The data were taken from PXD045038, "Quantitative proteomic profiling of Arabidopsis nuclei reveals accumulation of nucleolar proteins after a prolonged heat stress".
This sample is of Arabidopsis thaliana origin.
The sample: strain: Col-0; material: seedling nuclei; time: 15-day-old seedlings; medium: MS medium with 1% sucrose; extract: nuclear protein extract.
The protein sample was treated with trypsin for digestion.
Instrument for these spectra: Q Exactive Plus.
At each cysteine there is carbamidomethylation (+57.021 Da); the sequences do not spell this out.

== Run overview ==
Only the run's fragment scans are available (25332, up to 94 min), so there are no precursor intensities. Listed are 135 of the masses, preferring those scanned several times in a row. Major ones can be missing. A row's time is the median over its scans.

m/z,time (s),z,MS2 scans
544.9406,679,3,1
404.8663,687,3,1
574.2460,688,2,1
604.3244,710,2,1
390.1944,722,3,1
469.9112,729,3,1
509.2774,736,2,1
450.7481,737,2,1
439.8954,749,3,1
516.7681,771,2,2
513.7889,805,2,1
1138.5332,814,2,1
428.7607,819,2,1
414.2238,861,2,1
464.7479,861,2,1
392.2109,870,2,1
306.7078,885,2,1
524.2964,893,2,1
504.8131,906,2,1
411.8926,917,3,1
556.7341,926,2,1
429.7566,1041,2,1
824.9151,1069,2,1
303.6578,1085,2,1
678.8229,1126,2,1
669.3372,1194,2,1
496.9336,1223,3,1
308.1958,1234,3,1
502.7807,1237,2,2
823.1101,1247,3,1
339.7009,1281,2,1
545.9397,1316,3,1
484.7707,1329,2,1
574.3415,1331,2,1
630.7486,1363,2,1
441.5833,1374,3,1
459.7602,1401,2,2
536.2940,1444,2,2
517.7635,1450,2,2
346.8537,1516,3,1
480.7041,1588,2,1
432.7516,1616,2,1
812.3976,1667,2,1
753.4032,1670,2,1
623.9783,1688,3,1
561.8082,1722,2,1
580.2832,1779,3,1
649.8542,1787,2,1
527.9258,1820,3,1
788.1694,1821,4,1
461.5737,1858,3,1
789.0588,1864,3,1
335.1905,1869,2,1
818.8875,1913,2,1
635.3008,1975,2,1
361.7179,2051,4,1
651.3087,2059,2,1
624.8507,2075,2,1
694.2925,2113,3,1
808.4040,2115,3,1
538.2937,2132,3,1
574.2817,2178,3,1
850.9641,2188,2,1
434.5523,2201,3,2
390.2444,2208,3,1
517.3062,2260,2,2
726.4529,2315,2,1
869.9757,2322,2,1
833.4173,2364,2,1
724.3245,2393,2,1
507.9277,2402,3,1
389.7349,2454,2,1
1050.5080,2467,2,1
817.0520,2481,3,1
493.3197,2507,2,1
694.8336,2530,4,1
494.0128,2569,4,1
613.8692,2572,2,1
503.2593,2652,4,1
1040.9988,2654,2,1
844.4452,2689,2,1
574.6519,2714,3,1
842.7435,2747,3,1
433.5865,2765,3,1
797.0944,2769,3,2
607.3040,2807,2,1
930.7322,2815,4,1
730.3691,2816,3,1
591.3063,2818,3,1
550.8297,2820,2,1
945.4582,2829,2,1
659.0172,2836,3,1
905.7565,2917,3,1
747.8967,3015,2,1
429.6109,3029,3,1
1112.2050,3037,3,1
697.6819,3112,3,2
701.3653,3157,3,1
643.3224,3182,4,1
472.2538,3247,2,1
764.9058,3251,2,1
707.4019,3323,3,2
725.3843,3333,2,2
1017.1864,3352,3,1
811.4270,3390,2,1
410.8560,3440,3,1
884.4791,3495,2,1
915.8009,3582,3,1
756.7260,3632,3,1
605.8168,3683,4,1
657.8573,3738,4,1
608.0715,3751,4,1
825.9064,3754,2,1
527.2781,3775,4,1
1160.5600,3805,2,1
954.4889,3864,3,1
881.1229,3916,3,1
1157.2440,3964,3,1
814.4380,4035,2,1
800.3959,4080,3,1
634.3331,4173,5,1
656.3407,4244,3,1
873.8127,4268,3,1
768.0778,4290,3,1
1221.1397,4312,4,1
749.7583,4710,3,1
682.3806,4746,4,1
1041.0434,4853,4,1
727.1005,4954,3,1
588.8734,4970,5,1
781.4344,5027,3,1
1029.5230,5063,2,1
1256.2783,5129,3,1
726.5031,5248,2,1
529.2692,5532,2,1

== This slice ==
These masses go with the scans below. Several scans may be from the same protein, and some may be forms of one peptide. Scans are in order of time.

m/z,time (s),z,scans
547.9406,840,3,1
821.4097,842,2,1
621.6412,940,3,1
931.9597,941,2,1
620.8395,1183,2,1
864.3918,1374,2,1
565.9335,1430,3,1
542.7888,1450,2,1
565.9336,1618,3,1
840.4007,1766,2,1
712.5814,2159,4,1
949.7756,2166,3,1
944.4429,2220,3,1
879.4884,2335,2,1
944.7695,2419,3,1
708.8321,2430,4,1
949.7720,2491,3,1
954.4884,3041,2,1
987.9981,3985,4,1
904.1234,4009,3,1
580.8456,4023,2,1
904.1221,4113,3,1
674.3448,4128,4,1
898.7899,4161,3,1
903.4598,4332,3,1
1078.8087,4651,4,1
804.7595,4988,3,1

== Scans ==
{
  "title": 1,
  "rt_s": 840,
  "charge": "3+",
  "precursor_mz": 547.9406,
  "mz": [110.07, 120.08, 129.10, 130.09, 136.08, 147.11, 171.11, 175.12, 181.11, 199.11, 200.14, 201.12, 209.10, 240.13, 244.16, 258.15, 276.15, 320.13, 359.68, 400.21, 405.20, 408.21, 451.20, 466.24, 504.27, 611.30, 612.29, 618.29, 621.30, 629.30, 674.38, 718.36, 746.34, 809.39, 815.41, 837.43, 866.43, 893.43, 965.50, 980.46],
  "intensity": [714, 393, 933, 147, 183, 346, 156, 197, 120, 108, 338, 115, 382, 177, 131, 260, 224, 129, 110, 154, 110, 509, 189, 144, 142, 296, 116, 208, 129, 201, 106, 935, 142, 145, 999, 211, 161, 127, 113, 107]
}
Fragment ions:
y1 147.11
y4 451.20
y6 621.30
y7 718.36
y7^2+ 359.68
y8 815.41
y8^2+ 408.21
b2 209.10
b4 466.24
b5 629.30
y1-H2O 129.10
y1-NH3 130.09
b3-H2O 320.13
b5-H2O 611.30
b7-H2O 809.39
b7-H2O^2+ 405.20
a2 181.11
internal-AV 171.11
internal-PT 199.11
internal-EK 258.15
imm H 110.07
imm Y 136.08
Proposed peptide: HAEKYPTPPAVCSGK [0.99]
Source protein: Catalase-2 (CAT2, P25819)

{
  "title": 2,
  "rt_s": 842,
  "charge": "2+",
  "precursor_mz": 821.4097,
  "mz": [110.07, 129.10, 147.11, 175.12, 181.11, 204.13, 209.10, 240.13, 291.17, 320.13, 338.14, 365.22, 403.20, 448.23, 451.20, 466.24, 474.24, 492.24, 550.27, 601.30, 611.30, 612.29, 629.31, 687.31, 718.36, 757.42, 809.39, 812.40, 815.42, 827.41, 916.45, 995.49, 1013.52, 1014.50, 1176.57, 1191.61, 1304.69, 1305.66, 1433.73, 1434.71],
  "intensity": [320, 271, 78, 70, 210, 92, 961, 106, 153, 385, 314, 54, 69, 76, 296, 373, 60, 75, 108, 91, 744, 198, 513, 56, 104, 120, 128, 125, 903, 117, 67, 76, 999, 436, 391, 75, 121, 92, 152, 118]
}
Same neutral mass as scan 1, in a different charge state and at about the same time. Shared peaks include that scan's b2, b4, b5, y1, y4, y7 and y8.
Fragment ions:
y1 147.11
y2 204.13
y3 291.17
y4 451.20
y5 550.27
y7 718.36
y8 815.42
y9 916.45
y10 1013.52
y11 1176.57
y12 1304.69
y13 1433.73
b2 209.10
b3 338.14
b4 466.24
b5 629.31
b7 827.41
b11 1191.61
y1-H2O 129.10
y10-H2O 995.49
b3-H2O 320.13
b4-H2O 448.23
b5-H2O 611.30
b5-NH3 612.29
b7-H2O 809.39
a2 181.11
parent-H2O^2+ 812.40
internal-PPAV 365.22
imm H 110.07
Proposed peptide: HAEKYPTPPAVCSGK [0.99]
Source protein: Catalase-2 (CAT2, P25819)

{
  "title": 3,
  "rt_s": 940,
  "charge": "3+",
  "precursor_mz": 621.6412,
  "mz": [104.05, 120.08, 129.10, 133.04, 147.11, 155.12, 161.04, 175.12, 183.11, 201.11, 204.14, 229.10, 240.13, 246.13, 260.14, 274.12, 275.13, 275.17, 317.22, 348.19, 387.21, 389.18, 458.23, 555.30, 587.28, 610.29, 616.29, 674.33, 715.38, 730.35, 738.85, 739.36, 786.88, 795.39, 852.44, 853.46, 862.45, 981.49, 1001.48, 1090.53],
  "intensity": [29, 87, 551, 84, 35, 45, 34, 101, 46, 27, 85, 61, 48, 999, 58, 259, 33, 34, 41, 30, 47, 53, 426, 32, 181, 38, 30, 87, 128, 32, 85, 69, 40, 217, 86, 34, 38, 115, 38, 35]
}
Fragment ions:
y1 175.12
y4 458.23
y5 587.28
y6 715.38
y7 862.45
y9 1090.53
y10^2+ 610.29
y11^2+ 674.33
y12^2+ 738.85
y13^2+ 795.39
b2 274.12
b3 387.21
b8 1001.48
y12-NH3^2+ 730.35
y13-NH3^2+ 786.88
a1 133.04
a2 246.13
imm F 120.08
Proposed peptide: CIIEKENNFKEPGER [0.99]
Source protein: Catalase-2 (CAT2, P25819)

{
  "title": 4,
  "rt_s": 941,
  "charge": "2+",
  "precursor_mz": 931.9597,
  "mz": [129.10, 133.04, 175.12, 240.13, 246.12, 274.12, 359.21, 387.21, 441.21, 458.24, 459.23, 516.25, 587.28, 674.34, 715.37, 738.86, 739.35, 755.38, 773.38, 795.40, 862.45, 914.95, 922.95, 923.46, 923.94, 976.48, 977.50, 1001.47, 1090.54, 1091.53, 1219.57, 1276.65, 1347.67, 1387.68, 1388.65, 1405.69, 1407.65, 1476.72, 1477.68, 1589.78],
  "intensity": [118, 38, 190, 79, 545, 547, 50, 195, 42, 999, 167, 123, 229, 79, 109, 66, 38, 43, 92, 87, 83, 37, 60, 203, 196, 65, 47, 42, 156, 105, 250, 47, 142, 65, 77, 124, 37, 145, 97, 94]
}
The same neutral mass as scan 3, at another charge and at about the same time. Shared peaks include scan 3's y4, y5, y6, y7, y9, y11^2+, y12^2+ and y13^2+.
Fragment ions:
y1 175.12
y4 458.24
y5 587.28
y6 715.37
y7 862.45
y8 976.48
y9 1090.54
y10 1219.57
y11 1347.67
y11^2+ 674.34
y12 1476.72
y12^2+ 738.86
y13 1589.78
y13^2+ 795.40
b2 274.12
b3 387.21
b4 516.25
b6 773.38
b8 1001.47
b10 1276.65
b11 1405.69
y4-NH3 441.21
b6-H2O 755.38
b11-H2O 1387.68
b11-NH3 1388.65
a1 133.04
a2 246.12
a3 359.21
parent-H2O^2+ 922.95
parent-NH3^2+ 923.46
Proposed peptide: CIIEKENNFKEPGER [0.99]
Source protein: Catalase-2 (CAT2, P25819)

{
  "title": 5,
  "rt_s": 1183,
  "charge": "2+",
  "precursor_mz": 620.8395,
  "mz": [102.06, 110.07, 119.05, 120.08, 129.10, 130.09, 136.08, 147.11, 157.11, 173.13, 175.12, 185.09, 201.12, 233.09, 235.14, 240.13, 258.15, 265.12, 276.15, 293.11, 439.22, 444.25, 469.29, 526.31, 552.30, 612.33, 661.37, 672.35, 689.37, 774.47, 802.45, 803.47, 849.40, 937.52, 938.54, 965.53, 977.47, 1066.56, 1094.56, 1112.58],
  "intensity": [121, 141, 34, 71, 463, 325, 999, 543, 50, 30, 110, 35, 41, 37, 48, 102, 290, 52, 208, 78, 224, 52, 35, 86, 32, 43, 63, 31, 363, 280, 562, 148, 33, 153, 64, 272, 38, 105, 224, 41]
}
Fragment ions:
y1 147.11
y2 276.15
y3 439.22
y4 552.30
b4 469.29
b5 526.31
b6 689.37
b7 802.45
b8 965.53
b9 1094.56
y1-H2O 129.10
y1-NH3 130.09
y2-H2O 258.15
y9-H2O 1066.56
b6-NH3 672.35
a6 661.37
a8 937.52
parent-NH3^2+ 612.33
internal-YE-CO 265.12
internal-YE 293.11
imm E 102.06
imm Y 136.08
Proposed peptide: RQALGYIYEK [0.99]
Source protein: Large ribosomal subunit protein bL17c (RPL17, Q9M385)

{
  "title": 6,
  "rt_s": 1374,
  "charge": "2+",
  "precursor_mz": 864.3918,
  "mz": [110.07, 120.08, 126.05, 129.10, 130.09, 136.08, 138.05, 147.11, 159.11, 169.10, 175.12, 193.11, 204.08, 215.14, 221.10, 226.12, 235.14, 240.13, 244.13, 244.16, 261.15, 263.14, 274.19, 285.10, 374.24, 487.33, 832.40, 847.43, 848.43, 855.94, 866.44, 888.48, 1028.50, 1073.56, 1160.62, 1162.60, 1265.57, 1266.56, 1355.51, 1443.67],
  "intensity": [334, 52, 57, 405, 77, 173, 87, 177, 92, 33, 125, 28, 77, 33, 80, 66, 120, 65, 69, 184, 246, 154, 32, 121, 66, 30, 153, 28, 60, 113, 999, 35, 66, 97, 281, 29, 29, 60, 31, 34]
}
Fragment ions:
y1 147.11
y2 261.15
y3 374.24
y4 487.33
y8 1028.50
y13 1443.67
b2 285.10
y1-H2O 129.10
y1-NH3 130.09
y2-NH3 244.13
b2-CH4SO 221.10
imm H 110.07
imm Y 136.08
Proposed peptide: HM[Oxidation]DGSGVNTYM[Dioxidation]LINK [0.35]
Source protein: Catalase-2 (CAT2, P25819), if the peptide is right

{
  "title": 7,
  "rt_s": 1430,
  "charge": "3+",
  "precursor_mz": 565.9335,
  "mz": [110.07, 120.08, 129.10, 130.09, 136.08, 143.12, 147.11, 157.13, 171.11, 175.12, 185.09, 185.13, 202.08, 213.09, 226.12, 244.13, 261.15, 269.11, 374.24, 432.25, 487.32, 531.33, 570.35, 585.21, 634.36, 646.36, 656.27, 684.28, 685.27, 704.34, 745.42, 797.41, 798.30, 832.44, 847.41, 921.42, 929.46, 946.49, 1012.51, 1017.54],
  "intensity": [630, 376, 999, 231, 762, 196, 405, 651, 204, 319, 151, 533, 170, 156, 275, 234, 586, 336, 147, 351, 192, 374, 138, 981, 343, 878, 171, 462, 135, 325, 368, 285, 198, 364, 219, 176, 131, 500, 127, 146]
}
Fragment ions:
y1 147.11
y2 261.15
y3 374.24
y4 487.32
y5 634.36
y6 797.41
y8 1012.51
b2 269.11
b6 585.21
b7 684.28
y1-H2O 129.10
y1-NH3 130.09
y2-NH3 244.13
internal-GSG 202.08
imm H 110.07
imm Y 136.08
Proposed peptide: HMDGSGVNTYM[Oxidation]LINK [0.99]
Source protein: Catalase-2 (CAT2, P25819)

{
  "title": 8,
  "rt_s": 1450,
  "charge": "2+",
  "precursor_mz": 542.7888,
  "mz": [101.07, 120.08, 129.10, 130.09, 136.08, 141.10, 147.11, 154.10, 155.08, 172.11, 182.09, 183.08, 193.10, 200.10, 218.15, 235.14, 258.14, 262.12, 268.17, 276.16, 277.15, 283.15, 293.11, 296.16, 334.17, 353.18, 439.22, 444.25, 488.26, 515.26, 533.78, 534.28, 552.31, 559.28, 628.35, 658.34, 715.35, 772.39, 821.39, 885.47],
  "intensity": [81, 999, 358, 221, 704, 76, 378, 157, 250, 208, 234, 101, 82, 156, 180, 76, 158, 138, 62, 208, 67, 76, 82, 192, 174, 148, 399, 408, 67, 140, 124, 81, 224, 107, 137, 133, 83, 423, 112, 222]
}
Compared with scan 5, this peptide measures about 156.10 Da lighter. Recurring here: scan 5's y1, y2, y3 and y4.
Fragment ions:
y1 147.11
y2 276.16
y3 439.22
y4 552.31
y6 772.39
y7 885.47
b2 200.10
y1-H2O 129.10
y1-NH3 130.09
y2-H2O 258.14
b2-H2O 182.09
b2-NH3 183.08
b3-NH3 296.16
b4-NH3 353.18
b5-H2O 515.26
b6-H2O 628.35
a1 101.07
a2 172.11
parent-H2O^2+ 533.78
parent-NH3^2+ 534.28
internal-YI 277.15
internal-YE 293.11
internal-LGY 334.17
imm Y 136.08
Proposed peptide: QALGYIYEK [0.99]
Source protein: Large ribosomal subunit protein bL17c (RPL17, Q9M385)

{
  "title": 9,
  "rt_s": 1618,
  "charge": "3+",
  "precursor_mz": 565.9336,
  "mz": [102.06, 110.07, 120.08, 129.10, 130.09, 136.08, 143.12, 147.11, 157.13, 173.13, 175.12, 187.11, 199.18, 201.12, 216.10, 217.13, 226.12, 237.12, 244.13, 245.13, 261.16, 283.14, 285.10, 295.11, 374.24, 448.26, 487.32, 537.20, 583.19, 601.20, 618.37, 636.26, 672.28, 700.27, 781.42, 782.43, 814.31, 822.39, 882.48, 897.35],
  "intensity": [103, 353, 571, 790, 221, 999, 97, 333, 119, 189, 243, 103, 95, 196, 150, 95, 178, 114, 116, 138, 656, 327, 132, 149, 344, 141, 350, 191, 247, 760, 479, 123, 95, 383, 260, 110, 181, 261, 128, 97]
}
Same precursor as scan 7, but 3 min later. A modification may sit on another residue here, which would move the fragments between the two sites. The peaks in common include that scan's y1, y2, y3 and y4.
Fragment ions:
y1 147.11
y2 261.16
y3 374.24
y4 487.32
y5 618.37
y6 781.42
y7 882.48
b2 285.10
b6 601.20
b7 700.27
b8 814.31
y1-H2O 129.10
y1-NH3 130.09
y2-NH3 244.13
b6-H2O 583.19
b9-H2O 897.35
a7 672.28
internal-NT 216.10
internal-ML 245.13
internal-YM 295.11
imm H 110.07
imm Y 136.08
Proposed peptide: HM[Oxidation]DGSGVNTYMLINK [0.99]
Source protein: Catalase-2 (CAT2, P25819)

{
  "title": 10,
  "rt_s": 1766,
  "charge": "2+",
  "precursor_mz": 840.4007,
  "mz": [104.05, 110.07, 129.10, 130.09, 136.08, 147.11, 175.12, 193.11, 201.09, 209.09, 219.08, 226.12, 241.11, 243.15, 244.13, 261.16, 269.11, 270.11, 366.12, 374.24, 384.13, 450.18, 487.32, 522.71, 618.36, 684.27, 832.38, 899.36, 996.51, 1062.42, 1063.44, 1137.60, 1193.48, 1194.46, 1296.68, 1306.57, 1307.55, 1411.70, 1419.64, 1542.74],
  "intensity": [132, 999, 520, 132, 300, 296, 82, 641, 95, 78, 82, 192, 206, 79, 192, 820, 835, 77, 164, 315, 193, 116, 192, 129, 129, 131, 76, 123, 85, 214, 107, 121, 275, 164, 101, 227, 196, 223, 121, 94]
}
Against scan 7, the neutral mass is about 15.99 Da lighter. The peaks in common include scan 7's b2, b7, y1, y2, y3 and y4. Moved by the same mass: scan 7's y5 to 618.36, y8 to 996.51.
Fragment ions:
y1 147.11
y2 261.16
y3 374.24
y4 487.32
y5 618.36
y8 996.51
y12 1296.68
y13 1411.70
y14 1542.74
b2 269.11
b3 384.13
b7 684.27
b9 899.36
b9^2+ 450.18
b10 1062.42
b11 1193.48
b12 1306.57
b13 1419.64
y1-H2O 129.10
y1-NH3 130.09
y2-H2O 243.15
y2-NH3 244.13
b3-H2O 366.12
b10-H2O^2+ 522.71
a2 241.11
imm M 104.05
imm H 110.07
imm Y 136.08
Proposed peptide: HMDGSGVNTYMLINK [0.99]
Source protein: Catalase-2 (CAT2, P25819)

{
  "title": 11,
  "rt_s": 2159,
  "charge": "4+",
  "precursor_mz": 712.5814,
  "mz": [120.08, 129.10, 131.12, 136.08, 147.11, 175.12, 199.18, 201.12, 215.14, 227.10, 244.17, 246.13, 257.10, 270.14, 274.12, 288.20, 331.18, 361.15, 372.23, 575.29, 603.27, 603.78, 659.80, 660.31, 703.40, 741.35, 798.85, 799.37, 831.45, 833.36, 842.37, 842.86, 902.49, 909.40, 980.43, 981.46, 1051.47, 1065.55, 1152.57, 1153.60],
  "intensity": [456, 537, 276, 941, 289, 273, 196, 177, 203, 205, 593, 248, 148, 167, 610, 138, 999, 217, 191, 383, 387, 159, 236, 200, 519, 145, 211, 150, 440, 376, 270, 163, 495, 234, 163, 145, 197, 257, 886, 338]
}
Fragment ions:
y1 147.11
y4 575.29
y7 909.40
y8 980.43
y9 1051.47
b12^2+ 603.27
b13^2+ 659.80
b14^2+ 741.35
b15^2+ 798.85
b16^2+ 842.37
y2-H2O 331.18
b16-H2O^2+ 833.36
a2 129.10
imm Y 136.08
Proposed peptide: VGGTNHSHATQDLYDSIAAGNYPEW[Oxidation]K [0.40]
Source protein: Catalase-2 (CAT2, P25819), if the peptide is right

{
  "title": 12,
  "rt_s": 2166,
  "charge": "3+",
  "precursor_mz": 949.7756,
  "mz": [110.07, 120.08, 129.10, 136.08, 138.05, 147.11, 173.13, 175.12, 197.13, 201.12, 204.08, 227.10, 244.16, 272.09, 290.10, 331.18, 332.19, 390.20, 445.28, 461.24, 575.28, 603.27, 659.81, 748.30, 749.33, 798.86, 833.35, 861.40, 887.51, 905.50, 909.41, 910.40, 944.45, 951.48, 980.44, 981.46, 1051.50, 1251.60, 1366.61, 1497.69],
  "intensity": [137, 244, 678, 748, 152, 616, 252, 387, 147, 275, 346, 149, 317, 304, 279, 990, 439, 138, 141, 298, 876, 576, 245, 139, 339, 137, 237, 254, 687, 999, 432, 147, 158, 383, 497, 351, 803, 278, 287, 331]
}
Fragment ions:
y1 147.11
y4 575.28
y7 909.41
y8 980.44
y9 1051.50
y11 1251.60
y12 1366.61
b9 861.40
b12^2+ 603.27
b13^2+ 659.81
b15^2+ 798.86
y2-H2O 331.18
b10-H2O 944.45
b16-H2O^2+ 833.35
a2 129.10
internal-SI-CO 173.13
internal-SI 201.12
internal-PE 227.10
imm H 110.07
imm Y 136.08
Proposed peptide: VGGTNHSHATQDLYDSIAAGNYPEW[Oxidation]K [0.40]
Source protein: Catalase-2 (CAT2, P25819), if the peptide is right

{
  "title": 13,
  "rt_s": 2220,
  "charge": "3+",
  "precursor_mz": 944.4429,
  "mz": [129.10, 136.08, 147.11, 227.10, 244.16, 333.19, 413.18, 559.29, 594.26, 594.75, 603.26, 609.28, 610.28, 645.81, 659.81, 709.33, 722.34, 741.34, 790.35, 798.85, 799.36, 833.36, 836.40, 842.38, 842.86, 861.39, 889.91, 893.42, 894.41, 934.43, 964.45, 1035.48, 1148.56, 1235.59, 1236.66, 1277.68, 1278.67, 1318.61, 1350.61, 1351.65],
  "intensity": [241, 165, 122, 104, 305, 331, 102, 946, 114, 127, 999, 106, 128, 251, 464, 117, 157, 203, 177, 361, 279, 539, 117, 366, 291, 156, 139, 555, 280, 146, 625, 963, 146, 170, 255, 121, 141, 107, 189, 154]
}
Fragment ions:
y1 147.11
y2 333.19
y4 559.29
y5 722.34
y6 836.40
y7 893.42
y8 964.45
y9 1035.48
y10 1148.56
y11 1235.59
y12 1350.61
b8 790.35
b9 861.39
b12^2+ 603.26
b13 1318.61
b13^2+ 659.81
b14^2+ 741.34
b15^2+ 798.85
b16^2+ 842.38
b18^2+ 934.43
b12-H2O^2+ 594.26
b12-NH3^2+ 594.75
b16-H2O^2+ 833.36
b17-H2O^2+ 889.91
a2 129.10
internal-PE 227.10
internal-PEW 413.18
imm Y 136.08
Proposed peptide: VGGTNHSHATQDLYDSIAAGNYPEWK [0.99]
Source protein: Catalase-2 (CAT2, P25819)

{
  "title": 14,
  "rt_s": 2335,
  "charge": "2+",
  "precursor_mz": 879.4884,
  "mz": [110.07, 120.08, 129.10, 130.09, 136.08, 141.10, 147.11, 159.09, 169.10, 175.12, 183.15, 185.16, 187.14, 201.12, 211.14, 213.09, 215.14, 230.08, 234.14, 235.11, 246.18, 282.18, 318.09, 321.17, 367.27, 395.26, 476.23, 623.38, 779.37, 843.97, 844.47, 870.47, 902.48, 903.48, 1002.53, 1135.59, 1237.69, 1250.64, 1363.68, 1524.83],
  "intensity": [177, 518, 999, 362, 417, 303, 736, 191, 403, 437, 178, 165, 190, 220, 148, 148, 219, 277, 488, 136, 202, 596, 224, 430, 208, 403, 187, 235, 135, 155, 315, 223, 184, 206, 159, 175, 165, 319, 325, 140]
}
Fragment ions:
y1 147.11
y2 234.14
y3 321.17
y7 779.37
y10 1135.59
y11 1250.64
y12 1363.68
y15^2+ 843.97
b2 169.10
b3 282.18
b4 395.26
b6 623.38
b11 1237.69
b14 1524.83
y1-H2O 129.10
y1-NH3 130.09
a2 141.10
a4 367.27
parent-H2O^2+ 870.47
internal-PI-CO 183.15
internal-LS 201.12
internal-PI 211.14
Proposed peptide: APIIIDLSREESLSSK [0.99]
Source protein: Dynamin-2B (DRP2B, Q9LQ55)

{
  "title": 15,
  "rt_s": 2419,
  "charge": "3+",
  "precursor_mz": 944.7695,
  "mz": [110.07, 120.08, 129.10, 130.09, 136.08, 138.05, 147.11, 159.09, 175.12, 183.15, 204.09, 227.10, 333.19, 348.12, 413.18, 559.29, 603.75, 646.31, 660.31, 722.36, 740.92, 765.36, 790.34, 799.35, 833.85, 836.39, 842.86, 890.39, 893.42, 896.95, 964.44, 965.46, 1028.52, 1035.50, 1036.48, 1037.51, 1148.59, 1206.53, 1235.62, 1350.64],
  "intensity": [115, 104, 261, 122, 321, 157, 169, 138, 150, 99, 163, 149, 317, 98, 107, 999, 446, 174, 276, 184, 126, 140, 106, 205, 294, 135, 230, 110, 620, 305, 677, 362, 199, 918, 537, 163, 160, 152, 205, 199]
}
Compared with scan 13, the neutral mass is about 0.98 Da heavier. The peaks in common include scan 13's y4, y5, y6, y7, y8, y9, y10 and y12. Shifted by that mass, divided by the ion's charge: that scan's b12^2+ to 603.75, b13^2+ to 660.31, b15^2+ to 799.35, b16^2+ to 842.86.
Fragment ions:
y1 147.11
y2 333.19
y4 559.29
y5 722.36
y6 836.39
y7 893.42
y8 964.44
y9 1035.50
y10 1148.59
y11 1235.62
y12 1350.64
b12 1206.53
b12^2+ 603.75
b13^2+ 660.31
b15^2+ 799.35
b16^2+ 842.86
y1-NH3 130.09
b15-H2O^2+ 790.34
b16-H2O^2+ 833.85
b17-H2O^2+ 890.39
a2 129.10
internal-PEW 413.18
imm H 110.07
imm Y 136.08
imm W 159.09
Proposed peptide: VGGTN[Deamidated]HSHATQDLYDSIAAGNYPEWK [0.80]
Source protein: Catalase-2 (CAT2, P25819), if the peptide is right

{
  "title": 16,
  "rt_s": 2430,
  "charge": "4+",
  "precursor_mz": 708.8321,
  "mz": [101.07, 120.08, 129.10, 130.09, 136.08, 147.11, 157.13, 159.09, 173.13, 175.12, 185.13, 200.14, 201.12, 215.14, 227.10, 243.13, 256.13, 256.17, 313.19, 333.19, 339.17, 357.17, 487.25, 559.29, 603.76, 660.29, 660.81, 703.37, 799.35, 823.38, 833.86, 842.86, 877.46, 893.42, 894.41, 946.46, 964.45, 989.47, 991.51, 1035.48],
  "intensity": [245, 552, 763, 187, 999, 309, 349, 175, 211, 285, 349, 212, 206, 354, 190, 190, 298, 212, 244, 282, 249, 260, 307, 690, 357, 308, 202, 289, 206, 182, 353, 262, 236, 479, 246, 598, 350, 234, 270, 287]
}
Relative to scan 13, the neutral mass is about 0.99 Da heavier. Shared peaks include that scan's y1, y2, y4, y7, y8 and y9. Moved by the same mass, divided by the ion's charge: that scan's b12^2+ to 603.76, b15^2+ to 799.35, b16^2+ to 842.86.
Fragment ions:
y1 147.11
y2 333.19
y4 559.29
y7 893.42
y8 964.45
y9 1035.48
b12^2+ 603.76
b13^2+ 660.29
b15^2+ 799.35
b16^2+ 842.86
y1-NH3 130.09
b16-H2O^2+ 833.86
a2 129.10
internal-IA-CO 157.13
internal-SI-CO 173.13
internal-IA 185.13
internal-SI 201.12
internal-PE 227.10
internal-IAA 256.17
internal-IAAG 313.19
imm Q 101.07
imm Y 136.08
imm W 159.09
Proposed peptide: VGGTN[Deamidated]HSHATQDLYDSIAAGNYPEWK [0.70]
Source protein: Catalase-2 (CAT2, P25819), if the peptide is right

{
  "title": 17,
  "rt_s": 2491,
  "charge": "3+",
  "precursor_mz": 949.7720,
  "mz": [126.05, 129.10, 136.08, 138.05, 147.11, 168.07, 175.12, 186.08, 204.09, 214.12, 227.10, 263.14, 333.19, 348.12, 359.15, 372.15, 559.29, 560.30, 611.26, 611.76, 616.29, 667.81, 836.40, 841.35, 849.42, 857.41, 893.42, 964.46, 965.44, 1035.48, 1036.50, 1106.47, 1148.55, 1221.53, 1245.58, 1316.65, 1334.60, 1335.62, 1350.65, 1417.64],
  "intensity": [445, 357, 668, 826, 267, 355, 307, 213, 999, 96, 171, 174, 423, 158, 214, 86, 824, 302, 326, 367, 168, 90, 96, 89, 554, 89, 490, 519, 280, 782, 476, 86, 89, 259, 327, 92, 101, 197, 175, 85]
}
Fragment ions:
y1 147.11
y2 333.19
y4 559.29
y6 836.40
y7 893.42
y8 964.46
y9 1035.48
y10 1148.55
y12 1350.65
b3 214.12
b12 1221.53
b12^2+ 611.26
b13 1334.60
b13^2+ 667.81
b16-H2O^2+ 841.35
a2 129.10
internal-PE 227.10
imm Y 136.08
b12^2+ isotope 611.76
Proposed peptide: VGGTNHSH[Oxidation]ATQDLYDSIAAGNYPEWK [0.20]; alternatively VGGTNH[Oxidation]SHATQDLYDSIAAGNYPEWK [0.20]
Too few site-determining ions to place the modification firmly.
Source protein: Catalase-2 (CAT2, P25819), if the peptide is right

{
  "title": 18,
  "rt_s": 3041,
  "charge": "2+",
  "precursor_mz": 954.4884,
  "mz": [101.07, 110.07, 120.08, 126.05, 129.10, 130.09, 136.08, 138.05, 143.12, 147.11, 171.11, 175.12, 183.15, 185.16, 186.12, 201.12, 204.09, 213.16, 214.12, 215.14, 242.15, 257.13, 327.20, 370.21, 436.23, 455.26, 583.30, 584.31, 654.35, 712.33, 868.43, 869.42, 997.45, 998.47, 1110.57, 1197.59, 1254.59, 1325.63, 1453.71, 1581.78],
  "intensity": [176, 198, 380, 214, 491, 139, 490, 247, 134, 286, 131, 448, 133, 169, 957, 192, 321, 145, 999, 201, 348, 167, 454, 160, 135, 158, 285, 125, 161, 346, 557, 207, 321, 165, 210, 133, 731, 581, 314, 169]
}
Fragment ions:
y1 175.12
y3 436.23
y4 583.30
y5 712.33
y7 868.43
y9 1110.57
y10 1197.59
y11 1254.59
y12 1325.63
y13 1453.71
y14 1581.78
b2 214.12
b3 327.20
b4 455.26
b6 654.35
a2 186.12
internal-SL 201.12
internal-LQ 242.15
internal-QQ 257.13
internal-LQQ 370.21
imm Q 101.07
imm F 120.08
Proposed peptide: NVLQQAGSLEGVEFNFR [0.99]
Source protein: 3-isopropylmalate dehydrogenase 2, chloroplastic (IMDH2, P93832)

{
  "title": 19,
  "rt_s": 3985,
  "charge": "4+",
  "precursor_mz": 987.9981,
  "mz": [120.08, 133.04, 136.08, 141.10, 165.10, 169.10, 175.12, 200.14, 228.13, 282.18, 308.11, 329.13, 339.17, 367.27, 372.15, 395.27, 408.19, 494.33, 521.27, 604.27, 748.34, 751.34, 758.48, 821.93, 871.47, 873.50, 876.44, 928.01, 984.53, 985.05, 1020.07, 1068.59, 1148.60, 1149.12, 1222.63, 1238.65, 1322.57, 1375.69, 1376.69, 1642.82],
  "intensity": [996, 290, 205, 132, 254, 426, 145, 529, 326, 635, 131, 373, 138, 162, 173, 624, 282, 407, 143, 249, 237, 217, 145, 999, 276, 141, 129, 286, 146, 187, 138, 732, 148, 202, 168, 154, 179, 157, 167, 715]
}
Fragment ions:
y1 175.12
y6 758.48
y10 1238.65
y11 1375.69
y14 1642.82
y14^2+ 821.93
y15^2+ 871.47
y16^2+ 928.01
y18^2+ 1020.07
y19^2+ 1068.59
y20^2+ 1148.60
b2 228.13
b5 604.27
b6 751.34
b11 1322.57
a2 200.14
internal-PA-CO 141.10
internal-PA 169.10
internal-PAI 282.18
internal-FC 308.11
internal-CPA 329.13
internal-PAII 395.27
imm F 120.08
imm C(cam) 133.04
imm Y 136.08
y11 isotope 1376.69
Proposed peptide: NIDNFFAENEQLAFCPAIIVPGIHYSDDKLLQTR [0.90]
Source protein: Catalase-2 (CAT2, P25819)

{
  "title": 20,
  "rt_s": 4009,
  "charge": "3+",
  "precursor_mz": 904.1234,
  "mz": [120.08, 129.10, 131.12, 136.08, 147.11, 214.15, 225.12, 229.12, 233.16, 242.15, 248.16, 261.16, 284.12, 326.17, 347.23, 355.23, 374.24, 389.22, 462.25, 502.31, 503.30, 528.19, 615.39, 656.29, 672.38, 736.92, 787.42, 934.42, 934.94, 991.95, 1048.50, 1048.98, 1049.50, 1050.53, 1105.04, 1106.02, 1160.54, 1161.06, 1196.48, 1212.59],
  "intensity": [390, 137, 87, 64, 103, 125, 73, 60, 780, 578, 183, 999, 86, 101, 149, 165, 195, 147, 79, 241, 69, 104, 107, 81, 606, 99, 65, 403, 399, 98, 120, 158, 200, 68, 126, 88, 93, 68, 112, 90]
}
Fragment ions: nothing assigned
Proposed peptide: unassigned

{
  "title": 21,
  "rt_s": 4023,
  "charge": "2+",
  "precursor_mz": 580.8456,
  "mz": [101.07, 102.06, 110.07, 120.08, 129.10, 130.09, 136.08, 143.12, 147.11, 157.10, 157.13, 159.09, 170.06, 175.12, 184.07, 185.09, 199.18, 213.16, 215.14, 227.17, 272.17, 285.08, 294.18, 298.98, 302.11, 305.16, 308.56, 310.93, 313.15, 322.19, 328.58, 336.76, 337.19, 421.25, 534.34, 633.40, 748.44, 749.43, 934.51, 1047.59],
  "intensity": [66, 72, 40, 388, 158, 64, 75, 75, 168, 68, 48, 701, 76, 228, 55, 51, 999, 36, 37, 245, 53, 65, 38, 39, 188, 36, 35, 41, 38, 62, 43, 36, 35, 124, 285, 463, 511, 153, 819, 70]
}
Fragment ions:
y1 175.12
y2 322.19
y3 421.25
y4 534.34
y5 633.40
y6 748.44
y7 934.51
y8 1047.59
b2 227.17
y2-NH3 305.16
a2 199.18
internal-VL 213.16
internal-WD 302.11
imm F 120.08
imm W 159.09
Proposed peptide: LLWDVLVFR [0.99]
Source protein: Long chain acyl-CoA synthetase 9, chloroplastic (LACS9, Q9CAP8)

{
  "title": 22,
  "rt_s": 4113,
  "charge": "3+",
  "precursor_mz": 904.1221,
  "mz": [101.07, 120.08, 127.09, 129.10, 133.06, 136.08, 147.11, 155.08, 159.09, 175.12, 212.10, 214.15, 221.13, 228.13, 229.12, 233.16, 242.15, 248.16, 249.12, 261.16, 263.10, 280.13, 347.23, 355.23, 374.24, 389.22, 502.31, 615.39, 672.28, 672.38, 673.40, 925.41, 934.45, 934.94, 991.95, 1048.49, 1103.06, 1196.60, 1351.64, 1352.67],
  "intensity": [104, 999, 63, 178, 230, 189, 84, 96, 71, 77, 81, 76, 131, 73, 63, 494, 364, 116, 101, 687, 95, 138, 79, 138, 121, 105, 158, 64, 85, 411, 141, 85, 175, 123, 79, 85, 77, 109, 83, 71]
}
Fragment ions:
y1 147.11
y2 248.16
y3 347.23
y6 672.38
y10 1196.60
y16^2+ 934.45
y17^2+ 991.95
y18^2+ 1048.49
b2 261.16
b3 374.24
b4 502.31
b5 615.39
y1-H2O 129.10
y16-H2O^2+ 925.41
a2 233.16
internal-IQ-CO 214.15
internal-ID 229.12
internal-IQ 242.15
internal-FD 263.10
internal-IQI 355.23
internal-FIQ 389.22
internal-P[Oxidation]ADEDK 672.28
imm Q 101.07
imm F 120.08
Proposed peptide: LFIQIIDP[Oxidation]ADEDKFDFDPLDVTK [0.65]
Source protein: Catalase-2 (CAT2, P25819), if the peptide is right

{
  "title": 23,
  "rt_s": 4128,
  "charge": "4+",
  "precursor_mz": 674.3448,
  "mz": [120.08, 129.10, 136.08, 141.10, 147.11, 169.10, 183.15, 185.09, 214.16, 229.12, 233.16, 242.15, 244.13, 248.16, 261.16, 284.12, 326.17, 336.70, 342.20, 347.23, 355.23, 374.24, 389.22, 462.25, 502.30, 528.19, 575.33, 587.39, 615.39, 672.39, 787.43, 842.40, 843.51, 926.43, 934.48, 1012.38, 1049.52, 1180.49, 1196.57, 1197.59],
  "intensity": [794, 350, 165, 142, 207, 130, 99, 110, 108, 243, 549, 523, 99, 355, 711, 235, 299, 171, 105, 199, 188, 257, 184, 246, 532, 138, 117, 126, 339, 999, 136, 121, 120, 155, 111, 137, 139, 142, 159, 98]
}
Fragment ions:
y1 147.11
y2 248.16
y3 347.23
y4 462.25
y5 575.33
y6 672.39
y6^2+ 336.70
y7 787.43
y8 934.48
y9 1049.52
y10 1196.57
y14^2+ 842.40
y16^2+ 926.43
b2 261.16
b3 374.24
b4 502.30
b5 615.39
b7 843.51
y1-H2O 129.10
a2 233.16
internal-PA-CO 141.10
internal-PA 169.10
internal-IQ-CO 214.16
internal-ID 229.12
internal-IQ 242.15
internal-DK 244.13
internal-DPA 284.12
internal-IDP 326.17
internal-IID 342.20
internal-IQI 355.23
internal-FIQ 389.22
internal-PADED 528.19
imm F 120.08
Proposed peptide: LFIQIIDPADEDKFDFDPLDVTK [0.99]
Source protein: Catalase-2 (CAT2, P25819)

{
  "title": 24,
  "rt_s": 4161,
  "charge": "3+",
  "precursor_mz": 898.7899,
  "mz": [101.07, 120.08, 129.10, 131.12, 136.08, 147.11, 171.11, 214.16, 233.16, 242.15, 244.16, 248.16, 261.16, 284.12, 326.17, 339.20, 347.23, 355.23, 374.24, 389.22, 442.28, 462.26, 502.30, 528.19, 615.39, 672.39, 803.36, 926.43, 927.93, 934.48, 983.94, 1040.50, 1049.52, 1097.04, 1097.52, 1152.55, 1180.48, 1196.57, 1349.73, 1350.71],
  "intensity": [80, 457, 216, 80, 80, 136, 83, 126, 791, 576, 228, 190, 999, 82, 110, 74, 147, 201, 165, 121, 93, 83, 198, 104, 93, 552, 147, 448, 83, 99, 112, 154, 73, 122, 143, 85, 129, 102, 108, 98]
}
Same neutral mass as scan 23, in a different charge state. Recurring here: that scan's y2, y3, y4, y6, y8, y9, y10 and y16^2+.
Fragment ions:
y1 147.11
y2 248.16
y3 347.23
y4 462.26
y6 672.39
y8 934.48
y9 1049.52
y10 1196.57
y16^2+ 926.43
y17^2+ 983.94
y18^2+ 1040.50
y19^2+ 1097.04
b2 261.16
b3 374.24
b4 502.30
b5 615.39
y1-H2O 129.10
y20-NH3^2+ 1152.55
a2 233.16
internal-IQ-CO 214.16
internal-IQ 242.15
internal-DPA 284.12
internal-IDP 326.17
internal-IQI 355.23
internal-FIQ 389.22
internal-PADED 528.19
imm Q 101.07
imm F 120.08
Proposed peptide: LFIQIIDPADEDKFDFDPLDVTK [0.99]
Source protein: Catalase-2 (CAT2, P25819)

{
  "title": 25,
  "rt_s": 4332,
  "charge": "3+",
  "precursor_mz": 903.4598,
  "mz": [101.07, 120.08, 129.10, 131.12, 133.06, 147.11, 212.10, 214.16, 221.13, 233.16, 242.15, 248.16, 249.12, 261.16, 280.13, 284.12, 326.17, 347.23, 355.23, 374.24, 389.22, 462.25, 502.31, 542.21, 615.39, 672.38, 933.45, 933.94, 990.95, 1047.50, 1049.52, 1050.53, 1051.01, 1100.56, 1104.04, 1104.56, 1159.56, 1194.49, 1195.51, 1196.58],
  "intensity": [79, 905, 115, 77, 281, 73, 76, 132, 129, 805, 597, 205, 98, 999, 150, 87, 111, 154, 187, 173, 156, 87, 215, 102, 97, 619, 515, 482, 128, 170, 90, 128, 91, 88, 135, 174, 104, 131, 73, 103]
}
Relative to scan 23, this peptide measures about 14.01 Da heavier. The peaks in common include scan 23's b5, y1, y2, y3, y4, y6, y9 and y10. Shifted by that mass, divided by the ion's charge: scan 23's y16^2+ to 933.45.
Fragment ions:
y1 147.11
y2 248.16
y3 347.23
y4 462.25
y6 672.38
y9 1049.52
y10 1196.58
y16^2+ 933.45
y17^2+ 990.95
y18^2+ 1047.50
y19^2+ 1104.04
b2 261.16
b3 374.24
b4 502.31
b5 615.39
y1-H2O 129.10
y20-NH3^2+ 1159.56
a2 233.16
internal-IQ-CO 214.16
internal-IQ 242.15
internal-DPA 284.12
internal-IDP 326.17
internal-IQI 355.23
internal-FIQ 389.22
internal-PADE[Methyl]D 542.21
imm Q 101.07
imm F 120.08
Proposed peptide: LFIQIIDPADE[Methyl]DKFDFDPLDVTK [0.60]; alternatively LFIQIIDPADEDK[Methyl]FDFDPLDVTK [0.10]; alternatively LFIQIIDPAD[Methyl]EDKFDFDPLDVTK [0.10]; alternatively LFIQIIDPADED[Methyl]KFDFDPLDVTK [0.10]
Too few site-determining ions to place the modification firmly.
Source protein: Catalase-2 (CAT2, P25819)

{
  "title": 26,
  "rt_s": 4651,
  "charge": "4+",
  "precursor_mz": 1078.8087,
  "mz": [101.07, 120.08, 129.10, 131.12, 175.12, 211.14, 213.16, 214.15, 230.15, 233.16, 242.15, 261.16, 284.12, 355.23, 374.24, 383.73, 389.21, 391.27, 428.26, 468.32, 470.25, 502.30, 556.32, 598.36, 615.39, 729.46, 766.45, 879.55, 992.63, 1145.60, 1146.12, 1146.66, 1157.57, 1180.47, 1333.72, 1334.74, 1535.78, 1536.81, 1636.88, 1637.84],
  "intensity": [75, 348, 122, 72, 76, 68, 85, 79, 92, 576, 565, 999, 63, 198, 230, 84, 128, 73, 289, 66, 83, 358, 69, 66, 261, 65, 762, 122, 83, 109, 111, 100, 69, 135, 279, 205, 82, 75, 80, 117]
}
Fragment ions:
y1 175.12
y4 428.26
y5 556.32
y7 766.45
y7^2+ 383.73
y8 879.55
y9 992.63
y12 1333.72
y14 1636.88
y20^2+ 1145.60
b2 261.16
b3 374.24
b4 502.30
b5 615.39
b5-NH3 598.36
a2 233.16
internal-PL 211.14
internal-IQ-CO 214.15
internal-TK 230.15
internal-IQ 242.15
internal-DPA 284.12
internal-IQI 355.23
internal-FIQ 389.21
internal-IQII 468.32
internal-QIID 470.25
imm Q 101.07
imm F 120.08
Proposed peptide: LFIQIIDPADEDKFDFDPLDVTKTW[Oxidation]PEDILPLQPVGR [0.30]
Source protein: Catalase-2 (CAT2, P25819), if the peptide is right

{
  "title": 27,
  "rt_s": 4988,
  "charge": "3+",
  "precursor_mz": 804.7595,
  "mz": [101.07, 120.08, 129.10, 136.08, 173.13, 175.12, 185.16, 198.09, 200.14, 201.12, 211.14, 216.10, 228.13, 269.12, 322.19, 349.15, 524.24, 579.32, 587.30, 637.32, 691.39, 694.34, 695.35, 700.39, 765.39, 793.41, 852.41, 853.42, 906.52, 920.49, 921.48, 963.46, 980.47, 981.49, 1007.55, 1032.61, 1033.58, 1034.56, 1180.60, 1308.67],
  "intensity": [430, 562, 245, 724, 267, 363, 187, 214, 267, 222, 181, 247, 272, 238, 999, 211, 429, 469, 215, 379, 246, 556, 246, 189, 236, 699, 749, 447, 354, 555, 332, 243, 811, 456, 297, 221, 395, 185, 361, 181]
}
Fragment ions:
y1 175.12
y2 322.19
y4 524.24
y5 637.32
y6 765.39
y7 852.41
y8 980.47
y10 1180.60
y11 1308.67
b2 211.14
b6 691.39
b8 920.49
b9 1033.58
y8-NH3 963.46
internal-VT-CO 173.13
internal-QS-H2O 198.09
internal-VT 201.12
internal-QS 216.10
imm Q 101.07
imm F 120.08
imm Y 136.08
Proposed peptide: LPYAFVTQIAQSIQSQLSDFR [0.99]
Source protein: Chromatin structure-remodeling complex protein BSH (BSH, P93045)

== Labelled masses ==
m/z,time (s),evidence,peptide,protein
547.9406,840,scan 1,HAEKYPTPPAVCSGK,CAT2
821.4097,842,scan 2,HAEKYPTPPAVCSGK,CAT2
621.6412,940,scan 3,CIIEKENNFKEPGER,CAT2
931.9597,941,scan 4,CIIEKENNFKEPGER,CAT2
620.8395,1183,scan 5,RQALGYIYEK,RPL17
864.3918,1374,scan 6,HM[Oxidation]DGSGVNTYM[Dioxidation]LINK (only a guess),"CAT2, if the peptide is right"
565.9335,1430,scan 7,HMDGSGVNTYM[Oxidation]LINK,CAT2
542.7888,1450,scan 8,QALGYIYEK,RPL17
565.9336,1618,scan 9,HM[Oxidation]DGSGVNTYMLINK,CAT2
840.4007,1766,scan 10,HMDGSGVNTYMLINK,CAT2
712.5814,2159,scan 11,VGGTNHSHATQDLYDSIAAGNYPEW[Oxidation]K (only a guess),"CAT2, if the peptide is right"
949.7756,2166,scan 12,VGGTNHSHATQDLYDSIAAGNYPEW[Oxidation]K (only a guess),"CAT2, if the peptide is right"
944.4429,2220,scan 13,VGGTNHSHATQDLYDSIAAGNYPEWK,CAT2
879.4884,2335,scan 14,APIIIDLSREESLSSK,DRP2B
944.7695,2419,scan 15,VGGTN[Deamidated]HSHATQDLYDSIAAGNYPEWK (uncertain),"CAT2, if the peptide is right"
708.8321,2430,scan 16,VGGTN[Deamidated]HSHATQDLYDSIAAGNYPEWK (uncertain),"CAT2, if the peptide is right"
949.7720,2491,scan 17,VGGTNHSH[Oxidation]ATQDLYDSIAAGNYPEWK (only a guess),"CAT2, if the peptide is right"
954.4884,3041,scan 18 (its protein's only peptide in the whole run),NVLQQAGSLEGVEFNFR,IMDH2 (rests on one peptide)
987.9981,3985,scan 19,NIDNFFAENEQLAFCPAIIVPGIHYSDDKLLQTR,CAT2
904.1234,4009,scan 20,unknown,-
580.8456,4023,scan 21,LLWDVLVFR,LACS9
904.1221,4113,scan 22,LFIQIIDP[Oxidation]ADEDKFDFDPLDVTK (uncertain),"CAT2, if the peptide is right"
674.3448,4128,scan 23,LFIQIIDPADEDKFDFDPLDVTK,CAT2
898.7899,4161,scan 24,LFIQIIDPADEDKFDFDPLDVTK,CAT2
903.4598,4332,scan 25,LFIQIIDPADE[Methyl]DKFDFDPLDVTK (site uncertain),CAT2
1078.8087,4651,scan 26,LFIQIIDPADEDKFDFDPLDVTKTW[Oxidation]PEDILPLQPVGR (only a guess),"CAT2, if the peptide is right"
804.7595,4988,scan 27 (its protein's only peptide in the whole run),LPYAFVTQIAQSIQSQLSDFR,BSH (rests on one peptide)

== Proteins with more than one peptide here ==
- Scans 1, 2, 3, 4, 7, 9, 10, 13, 19, 23, 24 and 25: 6 peptides of Catalase-2 (CAT2, P25819). These scans cover residues 201-215, 243-291, 311-344, 402-416 and 420-434 of its 492 residues. Scans 6, 11, 12, 15, 16, 17, 22 and 26 may belong here too.
- Scans 5 and 8: 2 peptides of Large ribosomal subunit protein bL17c (RPL17, Q9M385). These scans cover residues 159-168 of its 211 residues.